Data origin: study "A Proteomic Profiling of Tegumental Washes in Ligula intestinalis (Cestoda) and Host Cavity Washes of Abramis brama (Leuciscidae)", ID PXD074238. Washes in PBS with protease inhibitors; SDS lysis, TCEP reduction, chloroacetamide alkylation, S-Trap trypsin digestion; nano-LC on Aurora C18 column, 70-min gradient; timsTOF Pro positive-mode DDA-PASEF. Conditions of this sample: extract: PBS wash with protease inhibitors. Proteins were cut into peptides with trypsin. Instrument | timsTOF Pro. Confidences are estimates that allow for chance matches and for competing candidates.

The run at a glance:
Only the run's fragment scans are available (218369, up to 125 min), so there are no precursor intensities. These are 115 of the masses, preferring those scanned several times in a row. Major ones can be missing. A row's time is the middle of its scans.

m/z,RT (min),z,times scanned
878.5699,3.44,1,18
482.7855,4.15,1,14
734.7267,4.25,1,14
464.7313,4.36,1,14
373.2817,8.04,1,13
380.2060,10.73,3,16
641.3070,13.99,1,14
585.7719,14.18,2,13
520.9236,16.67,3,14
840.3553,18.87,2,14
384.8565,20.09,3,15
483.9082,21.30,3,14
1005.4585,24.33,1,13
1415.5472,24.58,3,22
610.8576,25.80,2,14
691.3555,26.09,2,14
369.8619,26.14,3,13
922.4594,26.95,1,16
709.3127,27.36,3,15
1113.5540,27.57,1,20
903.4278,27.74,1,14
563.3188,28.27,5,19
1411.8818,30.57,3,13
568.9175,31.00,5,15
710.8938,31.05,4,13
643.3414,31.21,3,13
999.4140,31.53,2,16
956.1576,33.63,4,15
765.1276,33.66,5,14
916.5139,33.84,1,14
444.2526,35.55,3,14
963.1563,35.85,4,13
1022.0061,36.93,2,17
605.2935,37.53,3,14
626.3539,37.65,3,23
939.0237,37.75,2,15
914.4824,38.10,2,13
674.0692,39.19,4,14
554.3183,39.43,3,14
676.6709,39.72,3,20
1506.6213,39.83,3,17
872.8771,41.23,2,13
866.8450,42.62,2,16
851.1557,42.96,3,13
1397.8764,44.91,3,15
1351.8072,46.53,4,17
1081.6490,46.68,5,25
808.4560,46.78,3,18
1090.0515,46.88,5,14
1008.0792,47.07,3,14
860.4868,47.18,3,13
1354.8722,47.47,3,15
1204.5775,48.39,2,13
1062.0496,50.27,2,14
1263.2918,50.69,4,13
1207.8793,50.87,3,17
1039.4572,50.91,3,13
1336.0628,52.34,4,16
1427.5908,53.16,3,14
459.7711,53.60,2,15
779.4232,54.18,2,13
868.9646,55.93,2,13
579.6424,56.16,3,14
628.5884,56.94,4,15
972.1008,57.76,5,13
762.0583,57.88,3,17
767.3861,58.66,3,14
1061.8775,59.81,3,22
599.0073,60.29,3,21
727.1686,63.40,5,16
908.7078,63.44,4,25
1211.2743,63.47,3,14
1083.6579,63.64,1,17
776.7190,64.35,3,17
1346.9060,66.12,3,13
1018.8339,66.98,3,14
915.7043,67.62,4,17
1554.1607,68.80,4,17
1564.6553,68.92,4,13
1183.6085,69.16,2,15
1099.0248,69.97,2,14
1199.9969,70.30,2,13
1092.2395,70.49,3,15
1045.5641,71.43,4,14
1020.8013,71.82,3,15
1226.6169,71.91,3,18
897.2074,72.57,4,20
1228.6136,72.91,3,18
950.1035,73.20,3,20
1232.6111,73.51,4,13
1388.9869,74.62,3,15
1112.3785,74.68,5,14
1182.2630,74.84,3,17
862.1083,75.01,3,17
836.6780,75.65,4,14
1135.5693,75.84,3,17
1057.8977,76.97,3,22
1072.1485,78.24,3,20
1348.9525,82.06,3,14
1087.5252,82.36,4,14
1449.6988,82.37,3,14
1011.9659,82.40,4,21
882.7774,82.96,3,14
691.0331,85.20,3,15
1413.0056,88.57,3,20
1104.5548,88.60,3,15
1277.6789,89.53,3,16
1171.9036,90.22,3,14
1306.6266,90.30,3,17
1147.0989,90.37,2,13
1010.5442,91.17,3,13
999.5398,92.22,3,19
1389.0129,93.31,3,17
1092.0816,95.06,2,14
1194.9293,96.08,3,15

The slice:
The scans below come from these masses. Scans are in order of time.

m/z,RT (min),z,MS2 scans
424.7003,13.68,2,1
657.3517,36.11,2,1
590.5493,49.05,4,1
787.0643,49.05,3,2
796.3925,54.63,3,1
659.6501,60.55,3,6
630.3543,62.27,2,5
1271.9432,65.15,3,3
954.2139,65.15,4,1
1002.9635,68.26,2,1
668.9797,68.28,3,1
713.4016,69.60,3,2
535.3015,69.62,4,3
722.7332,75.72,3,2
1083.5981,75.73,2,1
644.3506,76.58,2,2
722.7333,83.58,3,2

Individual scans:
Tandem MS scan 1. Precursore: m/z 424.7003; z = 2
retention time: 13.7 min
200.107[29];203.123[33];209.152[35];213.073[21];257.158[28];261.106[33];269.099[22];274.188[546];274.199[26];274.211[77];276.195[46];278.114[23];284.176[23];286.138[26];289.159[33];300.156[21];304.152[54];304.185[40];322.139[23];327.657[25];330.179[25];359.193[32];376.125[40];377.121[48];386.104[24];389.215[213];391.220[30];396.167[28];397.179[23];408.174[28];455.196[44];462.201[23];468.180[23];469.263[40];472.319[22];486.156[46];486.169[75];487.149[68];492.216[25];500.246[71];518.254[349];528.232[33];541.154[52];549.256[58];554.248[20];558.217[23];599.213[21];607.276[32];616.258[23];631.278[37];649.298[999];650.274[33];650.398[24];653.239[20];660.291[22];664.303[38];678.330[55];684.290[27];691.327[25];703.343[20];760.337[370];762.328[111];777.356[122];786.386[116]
Sequence: AQMEDVR (90%)
Identified fragments: 257.158 -> y2-NH3+ | 274.188 -> y2+ | 389.215 -> y3+ | 500.246 -> y4-H2O+ | 518.254 -> y4+ | 649.298 -> y5+ | 760.337 -> y6-NH3+ | 777.356 -> y6+

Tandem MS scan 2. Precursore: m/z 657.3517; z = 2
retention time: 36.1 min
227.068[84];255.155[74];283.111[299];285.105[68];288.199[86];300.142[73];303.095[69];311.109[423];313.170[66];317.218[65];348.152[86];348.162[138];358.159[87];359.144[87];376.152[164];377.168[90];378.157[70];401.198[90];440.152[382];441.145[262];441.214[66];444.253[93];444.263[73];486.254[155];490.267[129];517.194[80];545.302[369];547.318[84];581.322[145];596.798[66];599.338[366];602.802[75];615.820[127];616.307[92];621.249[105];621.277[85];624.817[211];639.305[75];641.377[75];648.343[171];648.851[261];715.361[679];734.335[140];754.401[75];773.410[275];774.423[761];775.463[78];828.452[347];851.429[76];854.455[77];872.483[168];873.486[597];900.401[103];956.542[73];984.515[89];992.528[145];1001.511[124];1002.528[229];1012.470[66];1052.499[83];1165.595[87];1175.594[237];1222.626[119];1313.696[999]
Sequence: unknown

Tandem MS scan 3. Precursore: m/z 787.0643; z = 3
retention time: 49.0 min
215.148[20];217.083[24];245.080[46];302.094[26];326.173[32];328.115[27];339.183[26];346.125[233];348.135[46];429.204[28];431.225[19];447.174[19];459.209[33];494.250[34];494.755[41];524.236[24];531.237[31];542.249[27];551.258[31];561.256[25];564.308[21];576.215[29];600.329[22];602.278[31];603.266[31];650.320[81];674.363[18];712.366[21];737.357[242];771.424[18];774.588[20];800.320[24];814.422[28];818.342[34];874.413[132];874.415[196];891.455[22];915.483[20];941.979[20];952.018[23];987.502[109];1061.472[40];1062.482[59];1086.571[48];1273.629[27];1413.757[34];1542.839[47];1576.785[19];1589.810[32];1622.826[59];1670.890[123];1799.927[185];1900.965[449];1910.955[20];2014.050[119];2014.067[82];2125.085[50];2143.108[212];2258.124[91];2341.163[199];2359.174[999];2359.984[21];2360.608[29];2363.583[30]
Sequence: TDEITEDKDVLILHSVNFDR (99%)
Identified fragments: 217.083 -> b2+ | 328.115 -> b3-H2O+ | 346.125 -> b3+ | 429.204 -> y7-NH3++ | 459.209 -> b4+ | 494.250 -> y8++ | 494.755 -> y8++ isotope | 542.249 -> b5-H2O+ | 551.258 -> y4+ | 650.320 -> y5+ | 737.357 -> y6+ | 874.415 -> y7+ | 891.455 -> y15-H2O++ | 941.979 -> y16-H2O++ | 987.502 -> y8+ | 1622.826 -> b14+ | 1670.890 -> y14+ | 1799.927 -> y15+ | 1900.965 -> y16+ | 2014.067 -> y17+ | 2125.085 -> y18-H2O+ | 2143.108 -> y18+ | 2258.124 -> y19+ | 2359.174 -> parent+

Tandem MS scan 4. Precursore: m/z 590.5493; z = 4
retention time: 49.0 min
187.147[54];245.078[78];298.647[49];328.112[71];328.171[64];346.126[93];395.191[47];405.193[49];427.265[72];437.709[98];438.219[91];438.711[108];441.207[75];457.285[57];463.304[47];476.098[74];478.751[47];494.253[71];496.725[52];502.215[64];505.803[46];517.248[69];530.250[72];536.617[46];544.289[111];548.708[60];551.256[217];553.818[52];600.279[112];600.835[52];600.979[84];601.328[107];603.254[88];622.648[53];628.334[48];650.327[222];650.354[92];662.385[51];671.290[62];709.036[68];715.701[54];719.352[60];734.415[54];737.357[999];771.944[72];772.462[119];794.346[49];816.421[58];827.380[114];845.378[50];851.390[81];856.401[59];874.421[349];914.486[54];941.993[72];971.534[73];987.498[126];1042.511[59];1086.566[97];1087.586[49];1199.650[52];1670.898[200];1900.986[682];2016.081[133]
Same neutral mass as scan 3, in a different charge state and at about the same time. Shared peaks include scan 3's y4+, y5+, y6+, y7+, y8+, y8++, y14+ and y16+.
Sequence: TDEITEDKDVLILHSVNFDR (90%)
Identified fragments: 245.078 -> internal DE | 328.112 -> b3-H2O+ | 346.126 -> b3+ | 437.709 -> y7++ | 441.207 -> b4-H2O+ | 494.253 -> y8++ | 551.256 -> y4+ | 650.327 -> y5+ | 671.290 -> b6-H2O+ | 719.352 -> y6-H2O+ | 737.357 -> y6+ | 856.401 -> y7-H2O+ | 874.421 -> y7+ | 941.993 -> y16-H2O++ | 987.498 -> y8+ | 1670.898 -> y14+ | 1900.986 -> y16+

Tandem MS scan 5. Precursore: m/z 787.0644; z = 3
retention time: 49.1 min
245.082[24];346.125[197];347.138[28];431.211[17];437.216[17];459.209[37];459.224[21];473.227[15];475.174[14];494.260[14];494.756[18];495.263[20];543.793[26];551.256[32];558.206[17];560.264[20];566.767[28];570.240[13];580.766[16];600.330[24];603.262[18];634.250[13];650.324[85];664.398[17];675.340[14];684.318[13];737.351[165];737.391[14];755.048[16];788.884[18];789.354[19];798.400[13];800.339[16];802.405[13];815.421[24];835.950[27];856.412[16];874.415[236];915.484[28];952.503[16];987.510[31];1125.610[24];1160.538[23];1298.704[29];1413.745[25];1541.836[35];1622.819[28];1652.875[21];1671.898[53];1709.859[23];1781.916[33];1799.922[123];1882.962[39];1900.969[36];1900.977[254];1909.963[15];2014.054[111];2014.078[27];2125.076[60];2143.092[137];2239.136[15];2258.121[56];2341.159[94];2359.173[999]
The same precursor as scan 3 and at about the same time. The peaks in common include scan 3's y7+, y8+, y8++, y15+, y16+, y17+, y18+ and y19+.
Sequence: TDEITEDKDVLILHSVNFDR (90%); else TDEITEDKDLVILHSVNFDR (10%)
Identified fragments (top candidate): 346.125 -> b3+ | 431.211 -> a4+ | 437.216 -> y3+ | 459.209 -> b4+ | 473.227 -> internal EITE | 494.260 -> y8++ | 551.256 -> y4+ | 560.264 -> b5+ | 650.324 -> y5+ | 737.351 -> y6+ | 835.950 -> y14++ | 856.412 -> y7-H2O+ | 874.415 -> y7+ | 987.510 -> y8+ | 1622.819 -> b14+ | 1652.875 -> y14-H2O+ | 1709.859 -> b15+ | 1781.916 -> y15-H2O+ | 1799.922 -> y15+ | 1882.962 -> y16-H2O+ | 1900.977 -> y16+ | 2014.054 -> y17+ | 2125.076 -> y18-H2O+ | 2143.092 -> y18+ | 2258.121 -> y19+ | 2359.173 -> parent+

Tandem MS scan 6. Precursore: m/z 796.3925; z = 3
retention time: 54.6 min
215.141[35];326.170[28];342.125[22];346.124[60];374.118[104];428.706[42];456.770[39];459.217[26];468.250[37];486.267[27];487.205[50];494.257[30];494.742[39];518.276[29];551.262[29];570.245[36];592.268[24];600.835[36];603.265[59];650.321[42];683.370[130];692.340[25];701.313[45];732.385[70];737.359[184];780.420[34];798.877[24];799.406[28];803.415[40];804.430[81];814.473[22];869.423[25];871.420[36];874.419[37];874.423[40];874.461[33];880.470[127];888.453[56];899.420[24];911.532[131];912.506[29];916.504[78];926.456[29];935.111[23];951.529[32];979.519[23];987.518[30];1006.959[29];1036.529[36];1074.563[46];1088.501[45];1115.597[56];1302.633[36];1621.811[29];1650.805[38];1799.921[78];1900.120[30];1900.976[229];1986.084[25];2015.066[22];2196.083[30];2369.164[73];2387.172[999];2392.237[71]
Sequence: [Formyl]-TDEITEDKDVLILHSVNFDR (35%)
Identified fragments: 346.124 -> a3+ | 374.118 -> b3+ | 428.706 -> y7-H2O++ | 487.205 -> b4+ | 494.257 -> y8++ | 551.262 -> y4+ | 570.245 -> b5-H2O+ | 650.321 -> y5+ | 692.340 -> b12-NH3++ | 737.359 -> y6+ | 869.423 -> b15++ | 874.419 -> y7+ | 987.518 -> y8+ | 1650.805 -> b14+ | 1799.921 -> y15+ | 1900.976 -> y16+ | 2387.172 -> parent+

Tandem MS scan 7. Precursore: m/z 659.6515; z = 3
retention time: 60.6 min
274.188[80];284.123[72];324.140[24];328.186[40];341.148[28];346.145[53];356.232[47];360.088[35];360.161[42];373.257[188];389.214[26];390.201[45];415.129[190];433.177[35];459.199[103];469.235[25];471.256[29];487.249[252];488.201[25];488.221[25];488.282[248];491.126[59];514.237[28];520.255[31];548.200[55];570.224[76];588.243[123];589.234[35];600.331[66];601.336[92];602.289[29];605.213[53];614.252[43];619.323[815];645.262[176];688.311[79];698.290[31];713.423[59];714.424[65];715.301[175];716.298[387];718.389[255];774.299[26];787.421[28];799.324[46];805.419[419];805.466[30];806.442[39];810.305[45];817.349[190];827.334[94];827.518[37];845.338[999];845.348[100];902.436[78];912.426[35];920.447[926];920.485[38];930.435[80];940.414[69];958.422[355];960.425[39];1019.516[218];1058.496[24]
Sequence: GHYTEGAELVDSVMDVVR (99%)
Identified fragments: 274.188 -> y2+ | 328.186 -> internal LVD | 346.145 -> internal VMD | 356.232 -> y3-NH3+ | 373.257 -> y3+ | 433.177 -> internal DSVM | 459.199 -> b4+ | 471.256 -> y4-NH3+ | 488.282 -> y4+ | 570.224 -> b5-H2O+ | 588.243 -> b5+ | 602.289 -> y5-NH3+ | 619.323 -> y5+ | 645.262 -> b6+ | 698.290 -> b7-H2O+ | 716.298 -> b7+ | 718.389 -> y6+ | 787.421 -> y7-H2O+ | 805.419 -> y7+ | 817.349 -> a8+ | 827.334 -> b8-H2O+ | 845.338 -> b8+ | 902.436 -> y8-H2O+ | 920.447 -> y8+ | 930.435 -> a9+ | 940.414 -> b9-H2O+ | 958.422 -> b9+ | 1019.516 -> y9+

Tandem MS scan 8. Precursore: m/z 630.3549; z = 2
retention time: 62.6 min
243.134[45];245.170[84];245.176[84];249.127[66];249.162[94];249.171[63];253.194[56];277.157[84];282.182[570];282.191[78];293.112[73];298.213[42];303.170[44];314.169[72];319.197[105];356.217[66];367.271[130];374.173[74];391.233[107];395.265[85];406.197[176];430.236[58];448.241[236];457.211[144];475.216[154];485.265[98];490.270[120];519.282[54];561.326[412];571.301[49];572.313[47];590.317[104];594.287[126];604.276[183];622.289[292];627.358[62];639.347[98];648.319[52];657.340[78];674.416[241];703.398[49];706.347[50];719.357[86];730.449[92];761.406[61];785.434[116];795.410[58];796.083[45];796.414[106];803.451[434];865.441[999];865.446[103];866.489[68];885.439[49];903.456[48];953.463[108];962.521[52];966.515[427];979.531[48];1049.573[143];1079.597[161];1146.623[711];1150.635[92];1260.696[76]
Sequence: IPALPEFTFPK (99%)
Identified fragments: 282.182 -> b3+ | 367.271 -> a4+ | 374.173 -> internal PEF | 391.233 -> y3+ | 395.265 -> b4+ | 475.216 -> internal PEFT | 622.289 -> internal PEFTF | 639.347 -> y5+ | 865.446 -> y7+ | 1049.573 -> y9+ | 1146.623 -> y10+

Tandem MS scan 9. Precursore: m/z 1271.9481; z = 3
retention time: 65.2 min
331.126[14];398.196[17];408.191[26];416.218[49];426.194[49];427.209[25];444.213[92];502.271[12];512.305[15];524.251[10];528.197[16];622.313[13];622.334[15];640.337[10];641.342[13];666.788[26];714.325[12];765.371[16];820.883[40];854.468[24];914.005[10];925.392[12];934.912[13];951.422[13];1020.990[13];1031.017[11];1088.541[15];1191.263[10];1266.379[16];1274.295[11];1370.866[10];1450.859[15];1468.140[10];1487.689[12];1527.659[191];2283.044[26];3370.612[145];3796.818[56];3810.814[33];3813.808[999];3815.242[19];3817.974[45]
Sequence: EGGSIPVTLTFQEATGQNVMLLPVGSSDDGAHSQNEK (60%)
Identified fragments: 331.126 -> b4+ | 398.196 -> y7-H2O++ | 416.218 -> a5+ | 426.194 -> b5-H2O+ | 444.213 -> b5+ | 622.313 -> b7-H2O+ | 640.337 -> b7+ | 820.883 -> y16++ | 854.468 -> b9+ | 1527.659 -> y15+ | 2283.044 -> y22+ | 3370.612 -> y32+

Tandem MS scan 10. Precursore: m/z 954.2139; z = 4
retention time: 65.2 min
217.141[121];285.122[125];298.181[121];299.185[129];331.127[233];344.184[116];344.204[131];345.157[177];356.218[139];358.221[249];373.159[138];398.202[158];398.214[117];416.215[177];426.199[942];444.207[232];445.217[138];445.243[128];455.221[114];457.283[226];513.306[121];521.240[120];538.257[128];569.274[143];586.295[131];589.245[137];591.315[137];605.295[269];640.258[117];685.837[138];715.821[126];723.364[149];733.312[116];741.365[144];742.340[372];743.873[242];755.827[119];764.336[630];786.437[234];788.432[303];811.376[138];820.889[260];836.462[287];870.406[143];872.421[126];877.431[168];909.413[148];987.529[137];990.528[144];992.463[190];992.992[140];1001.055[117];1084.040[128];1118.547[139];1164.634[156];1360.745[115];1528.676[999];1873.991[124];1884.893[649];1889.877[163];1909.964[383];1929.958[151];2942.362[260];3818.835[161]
Sequence: EGGSIPVTLTFQEATGQNVMLLPVGSSDDGAHSQNEK (90%)
Identified fragments: 331.127 -> b4+ | 345.157 -> internal NVM | 416.215 -> a5+ | 426.199 -> b5-H2O+ | 444.207 -> b5+ | 457.283 -> internal VMLL | 605.295 -> y5+ | 715.821 -> y14++ | 723.364 -> b8-H2O+ | 741.365 -> b8+ | 742.340 -> y6+ | 755.827 -> y15-NH3++ | 764.336 -> y15++ | 820.889 -> y16++ | 836.462 -> b9-H2O+ | 870.406 -> y8+ | 877.431 -> y17++ | 992.463 -> y19++ | 1884.893 -> y18+ | 1929.958 -> b19+ | 2942.362 -> y28-H2O+

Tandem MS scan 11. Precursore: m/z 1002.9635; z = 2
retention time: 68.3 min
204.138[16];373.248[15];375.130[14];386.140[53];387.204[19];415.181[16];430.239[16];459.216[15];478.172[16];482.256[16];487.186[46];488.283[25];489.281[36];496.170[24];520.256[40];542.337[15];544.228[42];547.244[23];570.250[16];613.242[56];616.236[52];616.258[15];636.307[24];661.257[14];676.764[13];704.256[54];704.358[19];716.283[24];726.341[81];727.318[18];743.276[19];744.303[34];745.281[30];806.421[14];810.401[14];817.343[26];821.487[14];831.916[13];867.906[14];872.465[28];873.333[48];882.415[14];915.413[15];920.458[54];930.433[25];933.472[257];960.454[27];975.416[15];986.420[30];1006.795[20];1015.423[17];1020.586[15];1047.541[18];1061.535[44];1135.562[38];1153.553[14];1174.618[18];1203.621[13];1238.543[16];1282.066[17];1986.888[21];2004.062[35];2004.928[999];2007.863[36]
Sequence: [Formyl]-GHYTEGAELVDSVMDVVR (35%)
Identified fragments: 386.140 -> b3+ | 487.186 -> b4+ | 488.283 -> y4+ | 616.236 -> b5+ | 744.303 -> b7+ | 810.401 -> y15++ | 873.333 -> b8+ | 920.458 -> y8+ | 960.454 -> y17++ | 986.420 -> b9+ | 2004.928 -> parent+

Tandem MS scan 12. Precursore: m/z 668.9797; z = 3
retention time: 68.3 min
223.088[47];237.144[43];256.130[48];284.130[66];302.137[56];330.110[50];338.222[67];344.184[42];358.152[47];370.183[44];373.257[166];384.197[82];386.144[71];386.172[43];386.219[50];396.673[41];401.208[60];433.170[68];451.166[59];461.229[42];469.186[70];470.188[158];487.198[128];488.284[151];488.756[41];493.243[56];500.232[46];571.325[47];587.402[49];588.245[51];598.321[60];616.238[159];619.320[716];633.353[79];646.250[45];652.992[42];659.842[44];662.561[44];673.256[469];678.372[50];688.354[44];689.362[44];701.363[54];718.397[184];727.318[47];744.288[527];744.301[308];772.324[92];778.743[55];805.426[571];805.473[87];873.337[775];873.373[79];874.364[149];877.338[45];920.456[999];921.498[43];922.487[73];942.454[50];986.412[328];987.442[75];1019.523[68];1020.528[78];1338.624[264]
Relative to scan 7, the neutral mass is about 27.98 Da heavier. Recurring here: scan 7's y3+, y4+, y5+, y6+, y7+, y8+ and y9+. Shifted by that mass: that scan's b5+ to 616.238, b6+ to 673.256, b7+ to 744.301, b8+ to 873.337, b9+ to 986.412.
Sequence: [Formyl]-GHYTEGAELVDSVMDVVR (85%)
Identified fragments: 302.137 -> internal VDS | 358.152 -> a3+ | 373.257 -> y3+ | 386.144 -> b3+ | 401.208 -> internal VDSV | 469.186 -> b4-H2O+ | 487.198 -> b4+ | 488.284 -> y4+ | 588.245 -> a5+ | 616.238 -> b5+ | 619.320 -> y5+ | 673.256 -> b6+ | 701.363 -> y6-NH3+ | 718.397 -> y6+ | 744.301 -> b7+ | 805.426 -> y7+ | 873.337 -> b8+ | 920.456 -> y8+ | 986.412 -> b9+ | 1019.523 -> y9+ | 1020.528 -> y9+ isotope

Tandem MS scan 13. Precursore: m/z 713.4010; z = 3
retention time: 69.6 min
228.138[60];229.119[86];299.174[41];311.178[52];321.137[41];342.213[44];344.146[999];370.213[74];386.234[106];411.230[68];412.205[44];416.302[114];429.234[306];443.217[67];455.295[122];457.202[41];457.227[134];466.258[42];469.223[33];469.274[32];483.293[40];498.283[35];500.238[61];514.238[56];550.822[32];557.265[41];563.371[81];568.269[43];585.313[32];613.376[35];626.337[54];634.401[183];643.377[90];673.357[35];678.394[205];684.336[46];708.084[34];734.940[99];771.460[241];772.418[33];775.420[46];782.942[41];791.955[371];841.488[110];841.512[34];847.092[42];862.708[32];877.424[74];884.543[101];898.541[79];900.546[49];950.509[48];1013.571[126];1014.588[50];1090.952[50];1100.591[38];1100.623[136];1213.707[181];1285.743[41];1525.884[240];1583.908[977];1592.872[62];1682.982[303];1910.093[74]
Sequence: IDDLVGGLAALSELHAFKLR (99%)
Identified fragments: 229.119 -> b2+ | 299.174 -> internal GGLA | 344.146 -> b3+ | 386.234 -> y6++ | 416.302 -> y3+ | 429.234 -> a4+ | 443.217 -> internal DDLV | 457.227 -> b4+ | 550.822 -> y9++ | 563.371 -> y4+ | 634.401 -> y5+ | 678.394 -> y12++ | 734.940 -> y13++ | 771.460 -> y6+ | 782.942 -> y15-H2O++ | 791.955 -> y15++ | 841.488 -> y16++ | 884.543 -> y7+ | 1013.571 -> y8+ | 1100.623 -> y9+ | 1213.707 -> y10+ | 1525.884 -> y14+ | 1910.093 -> y18+

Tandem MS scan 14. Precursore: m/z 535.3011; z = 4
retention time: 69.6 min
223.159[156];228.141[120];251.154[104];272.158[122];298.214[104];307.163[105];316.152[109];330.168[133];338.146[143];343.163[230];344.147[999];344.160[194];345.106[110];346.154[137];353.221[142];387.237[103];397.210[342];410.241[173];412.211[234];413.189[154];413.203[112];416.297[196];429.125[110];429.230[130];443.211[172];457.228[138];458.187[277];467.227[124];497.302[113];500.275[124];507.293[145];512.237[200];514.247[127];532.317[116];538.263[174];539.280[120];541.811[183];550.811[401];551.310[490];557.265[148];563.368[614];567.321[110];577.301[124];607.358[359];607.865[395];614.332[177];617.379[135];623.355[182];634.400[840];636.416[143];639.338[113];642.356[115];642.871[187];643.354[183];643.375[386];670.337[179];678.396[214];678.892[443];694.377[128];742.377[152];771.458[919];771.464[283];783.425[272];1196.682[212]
The same neutral mass as scan 13, in a different charge state and at about the same time. Recurring here: scan 13's b3+, b4+, y3+, y4+, y5+, y6+, y9++ and y12++.
Sequence: IDDLVGGLAALSELHAFKLR (99%)
Identified fragments: 272.158 -> internal ALS | 316.152 -> a3+ | 330.168 -> internal LSE | 344.147 -> b3+ | 416.297 -> y3+ | 429.230 -> a4+ | 443.211 -> internal DDLV | 457.228 -> b4+ | 467.227 -> internal SELH | 507.293 -> y8++ | 541.811 -> y9-H2O++ | 550.811 -> y9++ | 551.310 -> y9++ isotope | 563.368 -> y4+ | 607.358 -> y10++ | 607.865 -> y10++ isotope | 617.379 -> y5-NH3+ | 634.400 -> y5+ | 642.871 -> y11++ | 670.337 -> b7+ | 678.396 -> y12++ | 771.464 -> y6+ | 783.425 -> b8+ | 1196.682 -> y10-NH3+

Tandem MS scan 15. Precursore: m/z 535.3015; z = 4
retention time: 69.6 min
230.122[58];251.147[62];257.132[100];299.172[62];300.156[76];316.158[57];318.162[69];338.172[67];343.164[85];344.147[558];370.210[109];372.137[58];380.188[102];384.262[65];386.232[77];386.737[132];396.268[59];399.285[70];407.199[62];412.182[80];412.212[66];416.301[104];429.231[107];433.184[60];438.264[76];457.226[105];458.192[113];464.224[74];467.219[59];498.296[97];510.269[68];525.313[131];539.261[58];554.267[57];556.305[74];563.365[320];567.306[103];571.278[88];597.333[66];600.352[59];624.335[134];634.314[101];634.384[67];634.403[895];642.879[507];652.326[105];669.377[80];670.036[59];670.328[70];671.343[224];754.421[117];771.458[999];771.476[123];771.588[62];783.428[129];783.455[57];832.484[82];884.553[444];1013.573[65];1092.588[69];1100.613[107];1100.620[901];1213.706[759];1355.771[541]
The same precursor as scan 14 and at about the same time. Shared peaks include that scan's b4+, b7+, b8+, y3+, y4+, y5+, y6+ and y11++.
Sequence: IDDLVGGLAALSELHAFKLR (99%)
Identified fragments: 299.172 -> internal GGLA | 344.147 -> b3+ | 386.232 -> y6++ | 416.301 -> y3+ | 429.231 -> a4+ | 457.226 -> b4+ | 498.296 -> y8-H2O++ | 556.305 -> b5+ | 563.365 -> y4+ | 634.403 -> y5+ | 642.879 -> y11++ | 652.326 -> b7-H2O+ | 669.377 -> y12-H2O++ | 670.328 -> b7+ | 754.421 -> y6-NH3+ | 771.458 -> y6+ | 783.428 -> b8+ | 783.455 -> y15-NH3++ | 832.484 -> y16-H2O++ | 884.553 -> y7+ | 1013.573 -> y8+ | 1100.620 -> y9+ | 1213.706 -> y10+ | 1355.771 -> y12+

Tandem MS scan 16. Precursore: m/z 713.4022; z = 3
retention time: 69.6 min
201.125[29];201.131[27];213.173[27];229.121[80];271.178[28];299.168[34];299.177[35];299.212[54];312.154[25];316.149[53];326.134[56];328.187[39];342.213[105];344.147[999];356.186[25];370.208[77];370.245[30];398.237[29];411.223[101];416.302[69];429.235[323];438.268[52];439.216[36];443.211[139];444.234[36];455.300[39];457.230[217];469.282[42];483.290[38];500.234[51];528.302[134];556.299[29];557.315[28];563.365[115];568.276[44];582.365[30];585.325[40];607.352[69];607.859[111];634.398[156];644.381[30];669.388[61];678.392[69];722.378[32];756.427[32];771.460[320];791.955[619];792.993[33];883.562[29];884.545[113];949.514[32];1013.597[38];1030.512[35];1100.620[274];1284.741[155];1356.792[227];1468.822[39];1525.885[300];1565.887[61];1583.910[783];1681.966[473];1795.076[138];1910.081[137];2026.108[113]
The same precursor as scan 13 and at about the same time. The peaks in common include scan 13's y5+, y6+, y7+, y9+, y12++, y14+, y15++ and y18+.
Sequence: IDDLVGGLAALSELHAFKLR (99%)
Identified fragments: 201.125 -> a2+ | 229.121 -> b2+ | 271.178 -> y2-NH3+ | 316.149 -> a3+ | 326.134 -> b3-H2O+ | 328.187 -> internal DLV | 344.147 -> b3+ | 416.302 -> y3+ | 429.235 -> a4+ | 439.216 -> b4-H2O+ | 443.211 -> internal DDLV | 457.230 -> b4+ | 528.302 -> a5+ | 556.299 -> b5+ | 563.365 -> y4+ | 607.352 -> y10++ | 634.398 -> y5+ | 669.388 -> y12-H2O++ | 678.392 -> y12++ | 771.460 -> y6+ | 791.955 -> y15++ | 884.545 -> y7+ | 1013.597 -> y8+ | 1100.620 -> y9+ | 1284.741 -> y11+ | 1525.885 -> y14+ | 1565.887 -> y15-NH3+ | 1681.966 -> y16+ | 1795.076 -> y17+ | 1910.081 -> y18+

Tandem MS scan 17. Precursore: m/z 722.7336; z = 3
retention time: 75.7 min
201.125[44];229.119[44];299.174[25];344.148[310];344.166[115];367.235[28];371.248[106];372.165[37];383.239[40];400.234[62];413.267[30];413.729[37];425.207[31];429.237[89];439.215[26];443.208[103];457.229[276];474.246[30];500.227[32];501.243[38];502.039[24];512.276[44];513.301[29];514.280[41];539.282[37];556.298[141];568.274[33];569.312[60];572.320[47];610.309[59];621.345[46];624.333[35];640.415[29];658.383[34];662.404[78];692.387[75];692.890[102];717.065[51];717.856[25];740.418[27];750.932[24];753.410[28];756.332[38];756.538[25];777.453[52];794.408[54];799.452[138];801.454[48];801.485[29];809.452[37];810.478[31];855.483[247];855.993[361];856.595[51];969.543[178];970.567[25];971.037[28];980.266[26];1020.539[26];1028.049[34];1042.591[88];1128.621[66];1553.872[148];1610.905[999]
Against scan 16, the neutral mass is about 27.99 Da heavier. Recurring here: scan 16's b2+, b3+, b4+ and b5+. Moved by the same mass, divided by the ion's charge: that scan's y5+ to 662.404, y6+ to 799.452, y9+ to 1128.621, y10++ to 621.345, y12++ to 692.387.
Sequence: IDDLVGGLAALSELHAFK[Formyl]LR (70%)
Identified fragments: 201.125 -> a2+ | 229.119 -> b2+ | 344.148 -> b3+ | 400.234 -> y6++ | 429.237 -> a4+ | 439.215 -> b4-H2O+ | 457.229 -> b4+ | 556.298 -> b5+ | 621.345 -> y10++ | 662.404 -> y5+ | 692.387 -> y12++ | 692.890 -> y12++ isotope | 717.065 -> parent-NH3+++ | 740.418 -> y13-NH3++ | 777.453 -> y14++ | 799.452 -> y6+ | 855.483 -> y16++ | 969.543 -> y18++ | 1128.621 -> y9+ | 1553.872 -> y14+ | 1610.905 -> y15+

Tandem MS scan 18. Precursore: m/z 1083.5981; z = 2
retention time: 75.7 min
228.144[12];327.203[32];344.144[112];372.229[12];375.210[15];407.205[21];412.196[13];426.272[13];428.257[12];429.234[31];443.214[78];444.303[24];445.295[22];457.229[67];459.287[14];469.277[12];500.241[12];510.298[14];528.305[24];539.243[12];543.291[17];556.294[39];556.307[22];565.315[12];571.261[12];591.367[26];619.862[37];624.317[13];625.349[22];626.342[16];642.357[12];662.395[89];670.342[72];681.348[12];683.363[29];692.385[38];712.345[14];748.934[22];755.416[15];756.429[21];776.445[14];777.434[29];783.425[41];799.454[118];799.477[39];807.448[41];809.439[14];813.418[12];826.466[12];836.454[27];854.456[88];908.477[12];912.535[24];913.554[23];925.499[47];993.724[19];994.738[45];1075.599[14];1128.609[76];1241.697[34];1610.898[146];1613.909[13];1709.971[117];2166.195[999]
Relative to scan 16, this peptide measures about 28.00 Da heavier. The peaks in common include scan 16's b3+, b4+ and b5+. Shifted by that mass: scan 16's y4+ to 591.367, y5+ to 662.395, y6+ to 799.454, y7+ to 912.535, y9+ to 1128.609.
Sequence: IDDLVGGLAALSELHAFK[Formyl]LR (85%)
Identified fragments: 327.203 -> internal LVGG | 344.144 -> b3+ | 429.234 -> a4+ | 443.214 -> internal DDLV | 457.229 -> b4+ | 528.305 -> a5+ | 556.294 -> b5+ | 591.367 -> y4+ | 662.395 -> y5+ | 670.342 -> b7+ | 692.385 -> y12++ | 748.934 -> y13++ | 777.434 -> y14++ | 783.425 -> b8+ | 799.454 -> y6+ | 826.466 -> a9+ | 836.454 -> b9-H2O+ | 854.456 -> b9+ | 912.535 -> y7+ | 925.499 -> b10+ | 1128.609 -> y9+ | 1241.697 -> y10+ | 1610.898 -> y15+ | 1709.971 -> y16+ | 2166.195 -> parent+

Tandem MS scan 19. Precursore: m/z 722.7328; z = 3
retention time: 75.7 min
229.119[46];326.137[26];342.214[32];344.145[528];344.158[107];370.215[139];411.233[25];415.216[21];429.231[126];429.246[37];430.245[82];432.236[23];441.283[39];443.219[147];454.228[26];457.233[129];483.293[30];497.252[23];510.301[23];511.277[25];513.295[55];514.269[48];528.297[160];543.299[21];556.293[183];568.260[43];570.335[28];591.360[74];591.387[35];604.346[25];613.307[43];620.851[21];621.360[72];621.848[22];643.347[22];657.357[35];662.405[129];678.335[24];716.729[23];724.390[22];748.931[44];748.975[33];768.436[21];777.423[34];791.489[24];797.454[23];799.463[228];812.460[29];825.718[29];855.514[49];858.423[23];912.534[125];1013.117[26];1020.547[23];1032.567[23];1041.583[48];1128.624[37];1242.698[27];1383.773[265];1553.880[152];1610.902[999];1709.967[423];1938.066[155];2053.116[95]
The same neutral mass as scan 18, at another charge and at about the same time. Shared peaks include that scan's y4+, y5+, y6+, y7+, y9+, y13++, y15+ and y16+.
Sequence: IDDLVGGLAALSELHAFK[Formyl]LR (85%)
Identified fragments: 229.119 -> b2+ | 326.137 -> b3-H2O+ | 344.145 -> b3+ | 429.231 -> a4+ | 457.233 -> b4+ | 556.293 -> b5+ | 591.360 -> y4+ | 621.360 -> y10++ | 662.405 -> y5+ | 716.729 -> parent-H2O+++ | 748.931 -> y13++ | 768.436 -> y14-H2O++ | 797.454 -> y15-NH3++ | 799.463 -> y6+ | 912.534 -> y7+ | 1041.583 -> y8+ | 1128.624 -> y9+ | 1383.773 -> y12+ | 1553.880 -> y14+ | 1610.902 -> y15+ | 1709.967 -> y16+ | 1938.066 -> y18+ | 2053.116 -> y19+

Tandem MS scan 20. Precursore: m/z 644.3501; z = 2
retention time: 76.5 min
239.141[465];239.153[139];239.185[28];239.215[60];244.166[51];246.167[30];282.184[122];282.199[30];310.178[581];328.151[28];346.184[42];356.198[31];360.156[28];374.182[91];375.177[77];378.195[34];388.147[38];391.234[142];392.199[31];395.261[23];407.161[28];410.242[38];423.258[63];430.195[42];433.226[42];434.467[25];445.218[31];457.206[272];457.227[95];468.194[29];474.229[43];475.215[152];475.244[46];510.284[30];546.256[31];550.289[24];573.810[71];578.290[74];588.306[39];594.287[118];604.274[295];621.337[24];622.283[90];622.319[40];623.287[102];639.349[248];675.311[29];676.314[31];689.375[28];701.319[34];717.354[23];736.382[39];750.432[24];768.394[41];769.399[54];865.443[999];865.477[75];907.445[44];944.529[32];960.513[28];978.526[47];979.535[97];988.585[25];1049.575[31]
Compared with scan 8, this peptide measures about 27.99 Da heavier. Shared peaks include scan 8's y3+, y5+, y7+ and y9+. Shifted by that mass: that scan's b3+ to 310.178, b4+ to 423.258.
Sequence: [Formyl]-IPALPEFTFPK (90%)
Identified fragments: 239.141 -> b2+ | 244.166 -> y2+ | 282.184 -> a3+ | 310.178 -> b3+ | 391.234 -> y3+ | 423.258 -> b4+ | 433.226 -> y7++ | 573.810 -> y10++ | 621.337 -> y5-H2O+ | 622.283 -> internal PEFTF | 622.319 -> y5-NH3+ | 639.349 -> y5+ | 768.394 -> y6+ | 865.443 -> y7+ | 960.513 -> y8-H2O+ | 978.526 -> y8+ | 1049.575 -> y9+

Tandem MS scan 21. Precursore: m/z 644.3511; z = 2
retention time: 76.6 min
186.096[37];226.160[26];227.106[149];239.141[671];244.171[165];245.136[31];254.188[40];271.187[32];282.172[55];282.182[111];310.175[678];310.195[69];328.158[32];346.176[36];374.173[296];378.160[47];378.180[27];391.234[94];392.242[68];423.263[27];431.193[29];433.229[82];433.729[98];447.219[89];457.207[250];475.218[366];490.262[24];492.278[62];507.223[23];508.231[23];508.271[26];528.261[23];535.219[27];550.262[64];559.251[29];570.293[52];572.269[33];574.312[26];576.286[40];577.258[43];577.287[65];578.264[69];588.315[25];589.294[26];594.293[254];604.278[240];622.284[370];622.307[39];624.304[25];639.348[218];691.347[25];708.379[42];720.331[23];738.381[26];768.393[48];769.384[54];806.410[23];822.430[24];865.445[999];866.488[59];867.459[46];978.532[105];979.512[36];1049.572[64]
Same precursor as scan 20 and at about the same time. Recurring here: scan 20's b4+, y3+, y5+, y6+, y7+, y7++, y8+ and y9+.
Sequence: [Formyl]-IPALPEFTFPK (85%)
Identified fragments: 239.141 -> b2+ | 282.182 -> a3+ | 310.175 -> b3+ | 346.176 -> internal TFP | 374.173 -> internal PEF | 391.234 -> y3+ | 423.263 -> b4+ | 433.229 -> y7++ | 475.218 -> internal PEFT | 492.278 -> y4+ | 622.284 -> internal PEFTF | 639.348 -> y5+ | 768.393 -> y6+ | 865.445 -> y7+ | 978.532 -> y8+ | 1049.572 -> y9+

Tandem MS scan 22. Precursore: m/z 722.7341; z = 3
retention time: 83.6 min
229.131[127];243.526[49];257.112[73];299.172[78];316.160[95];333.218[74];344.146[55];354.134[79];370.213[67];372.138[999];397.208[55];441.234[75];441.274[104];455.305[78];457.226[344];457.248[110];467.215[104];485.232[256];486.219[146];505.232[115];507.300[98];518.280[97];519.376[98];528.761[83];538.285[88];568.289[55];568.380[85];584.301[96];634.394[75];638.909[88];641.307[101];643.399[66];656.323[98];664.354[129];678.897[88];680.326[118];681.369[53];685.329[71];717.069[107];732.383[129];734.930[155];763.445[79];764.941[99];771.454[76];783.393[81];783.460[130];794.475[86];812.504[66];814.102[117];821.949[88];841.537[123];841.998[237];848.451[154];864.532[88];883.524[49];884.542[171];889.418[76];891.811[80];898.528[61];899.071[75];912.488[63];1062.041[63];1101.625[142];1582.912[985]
Compared with scan 16, the neutral mass is about 28.00 Da heavier. Shared peaks include scan 16's y5+, y6+ and y7+. Moved by the same mass: scan 16's b2+ to 257.112, b3+ to 372.138, b4+ to 485.232, b5+ to 584.301.
Sequence: [Formyl]-IDDLVGGLAALSELHAFKLR (85%)
Identified fragments: 257.112 -> b2+ | 299.172 -> internal GGLA | 344.146 -> a3+ | 354.134 -> b3-H2O+ | 372.138 -> b3+ | 457.226 -> a4+ | 467.215 -> b4-H2O+ | 485.232 -> b4+ | 507.300 -> y8++ | 584.301 -> b5+ | 634.394 -> y5+ | 641.307 -> b6+ | 680.326 -> b7-H2O+ | 717.069 -> parent-NH3+++ | 734.930 -> y13++ | 763.445 -> y14++ | 771.454 -> y6+ | 884.542 -> y7+ | 1582.912 -> y15+

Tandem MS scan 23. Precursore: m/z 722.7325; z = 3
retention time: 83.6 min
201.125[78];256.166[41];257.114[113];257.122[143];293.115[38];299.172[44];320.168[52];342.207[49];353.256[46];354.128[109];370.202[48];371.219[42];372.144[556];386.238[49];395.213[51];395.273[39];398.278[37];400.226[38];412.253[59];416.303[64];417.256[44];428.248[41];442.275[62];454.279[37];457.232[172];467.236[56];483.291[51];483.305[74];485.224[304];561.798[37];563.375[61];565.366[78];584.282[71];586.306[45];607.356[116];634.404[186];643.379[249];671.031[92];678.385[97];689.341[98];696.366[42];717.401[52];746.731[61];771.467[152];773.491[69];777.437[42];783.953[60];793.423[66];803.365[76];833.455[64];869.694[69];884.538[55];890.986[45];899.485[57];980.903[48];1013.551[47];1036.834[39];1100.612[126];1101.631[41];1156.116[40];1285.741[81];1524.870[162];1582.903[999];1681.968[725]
The same precursor as scan 22 and at about the same time. Recurring here: that scan's b2+, b3+, b4+, y5+, y6+, y7+ and y15+.
Sequence: [Formyl]-IDDLVGGLAALSELHAFKLR (85%)
Identified fragments: 201.125 -> internal LS | 256.166 -> internal LAA | 257.114 -> b2+ | 299.172 -> internal GGLA | 354.128 -> b3-H2O+ | 372.144 -> b3+ | 386.238 -> y6++ | 416.303 -> y3+ | 457.232 -> a4+ | 485.224 -> b4+ | 563.375 -> y4+ | 584.282 -> b5+ | 607.356 -> y10++ | 634.404 -> y5+ | 678.385 -> y12++ | 771.467 -> y6+ | 793.423 -> b8-H2O+ | 884.538 -> y7+ | 1100.612 -> y9+ | 1582.903 -> y15+ | 1681.968 -> y16+

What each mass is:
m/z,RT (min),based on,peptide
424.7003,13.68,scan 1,AQMEDVR
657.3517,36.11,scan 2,unlabelled
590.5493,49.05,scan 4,TDEITEDKDVLILHSVNFDR
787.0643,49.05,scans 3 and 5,TDEITEDKDVLILHSVNFDR
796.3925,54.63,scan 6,[Formyl]-TDEITEDKDVLILHSVNFDR (only a guess)
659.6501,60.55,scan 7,GHYTEGAELVDSVMDVVR
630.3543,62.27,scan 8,IPALPEFTFPK
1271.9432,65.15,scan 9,EGGSIPVTLTFQEATGQNVMLLPVGSSDDGAHSQNEK (uncertain)
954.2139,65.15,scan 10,EGGSIPVTLTFQEATGQNVMLLPVGSSDDGAHSQNEK
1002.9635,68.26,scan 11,[Formyl]-GHYTEGAELVDSVMDVVR (only a guess)
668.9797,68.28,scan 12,[Formyl]-GHYTEGAELVDSVMDVVR
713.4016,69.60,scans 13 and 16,IDDLVGGLAALSELHAFKLR
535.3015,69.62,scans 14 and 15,IDDLVGGLAALSELHAFKLR
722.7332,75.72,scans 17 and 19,IDDLVGGLAALSELHAFK[Formyl]LR
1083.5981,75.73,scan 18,IDDLVGGLAALSELHAFK[Formyl]LR
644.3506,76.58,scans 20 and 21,[Formyl]-IPALPEFTFPK
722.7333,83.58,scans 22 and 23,[Formyl]-IDDLVGGLAALSELHAFKLR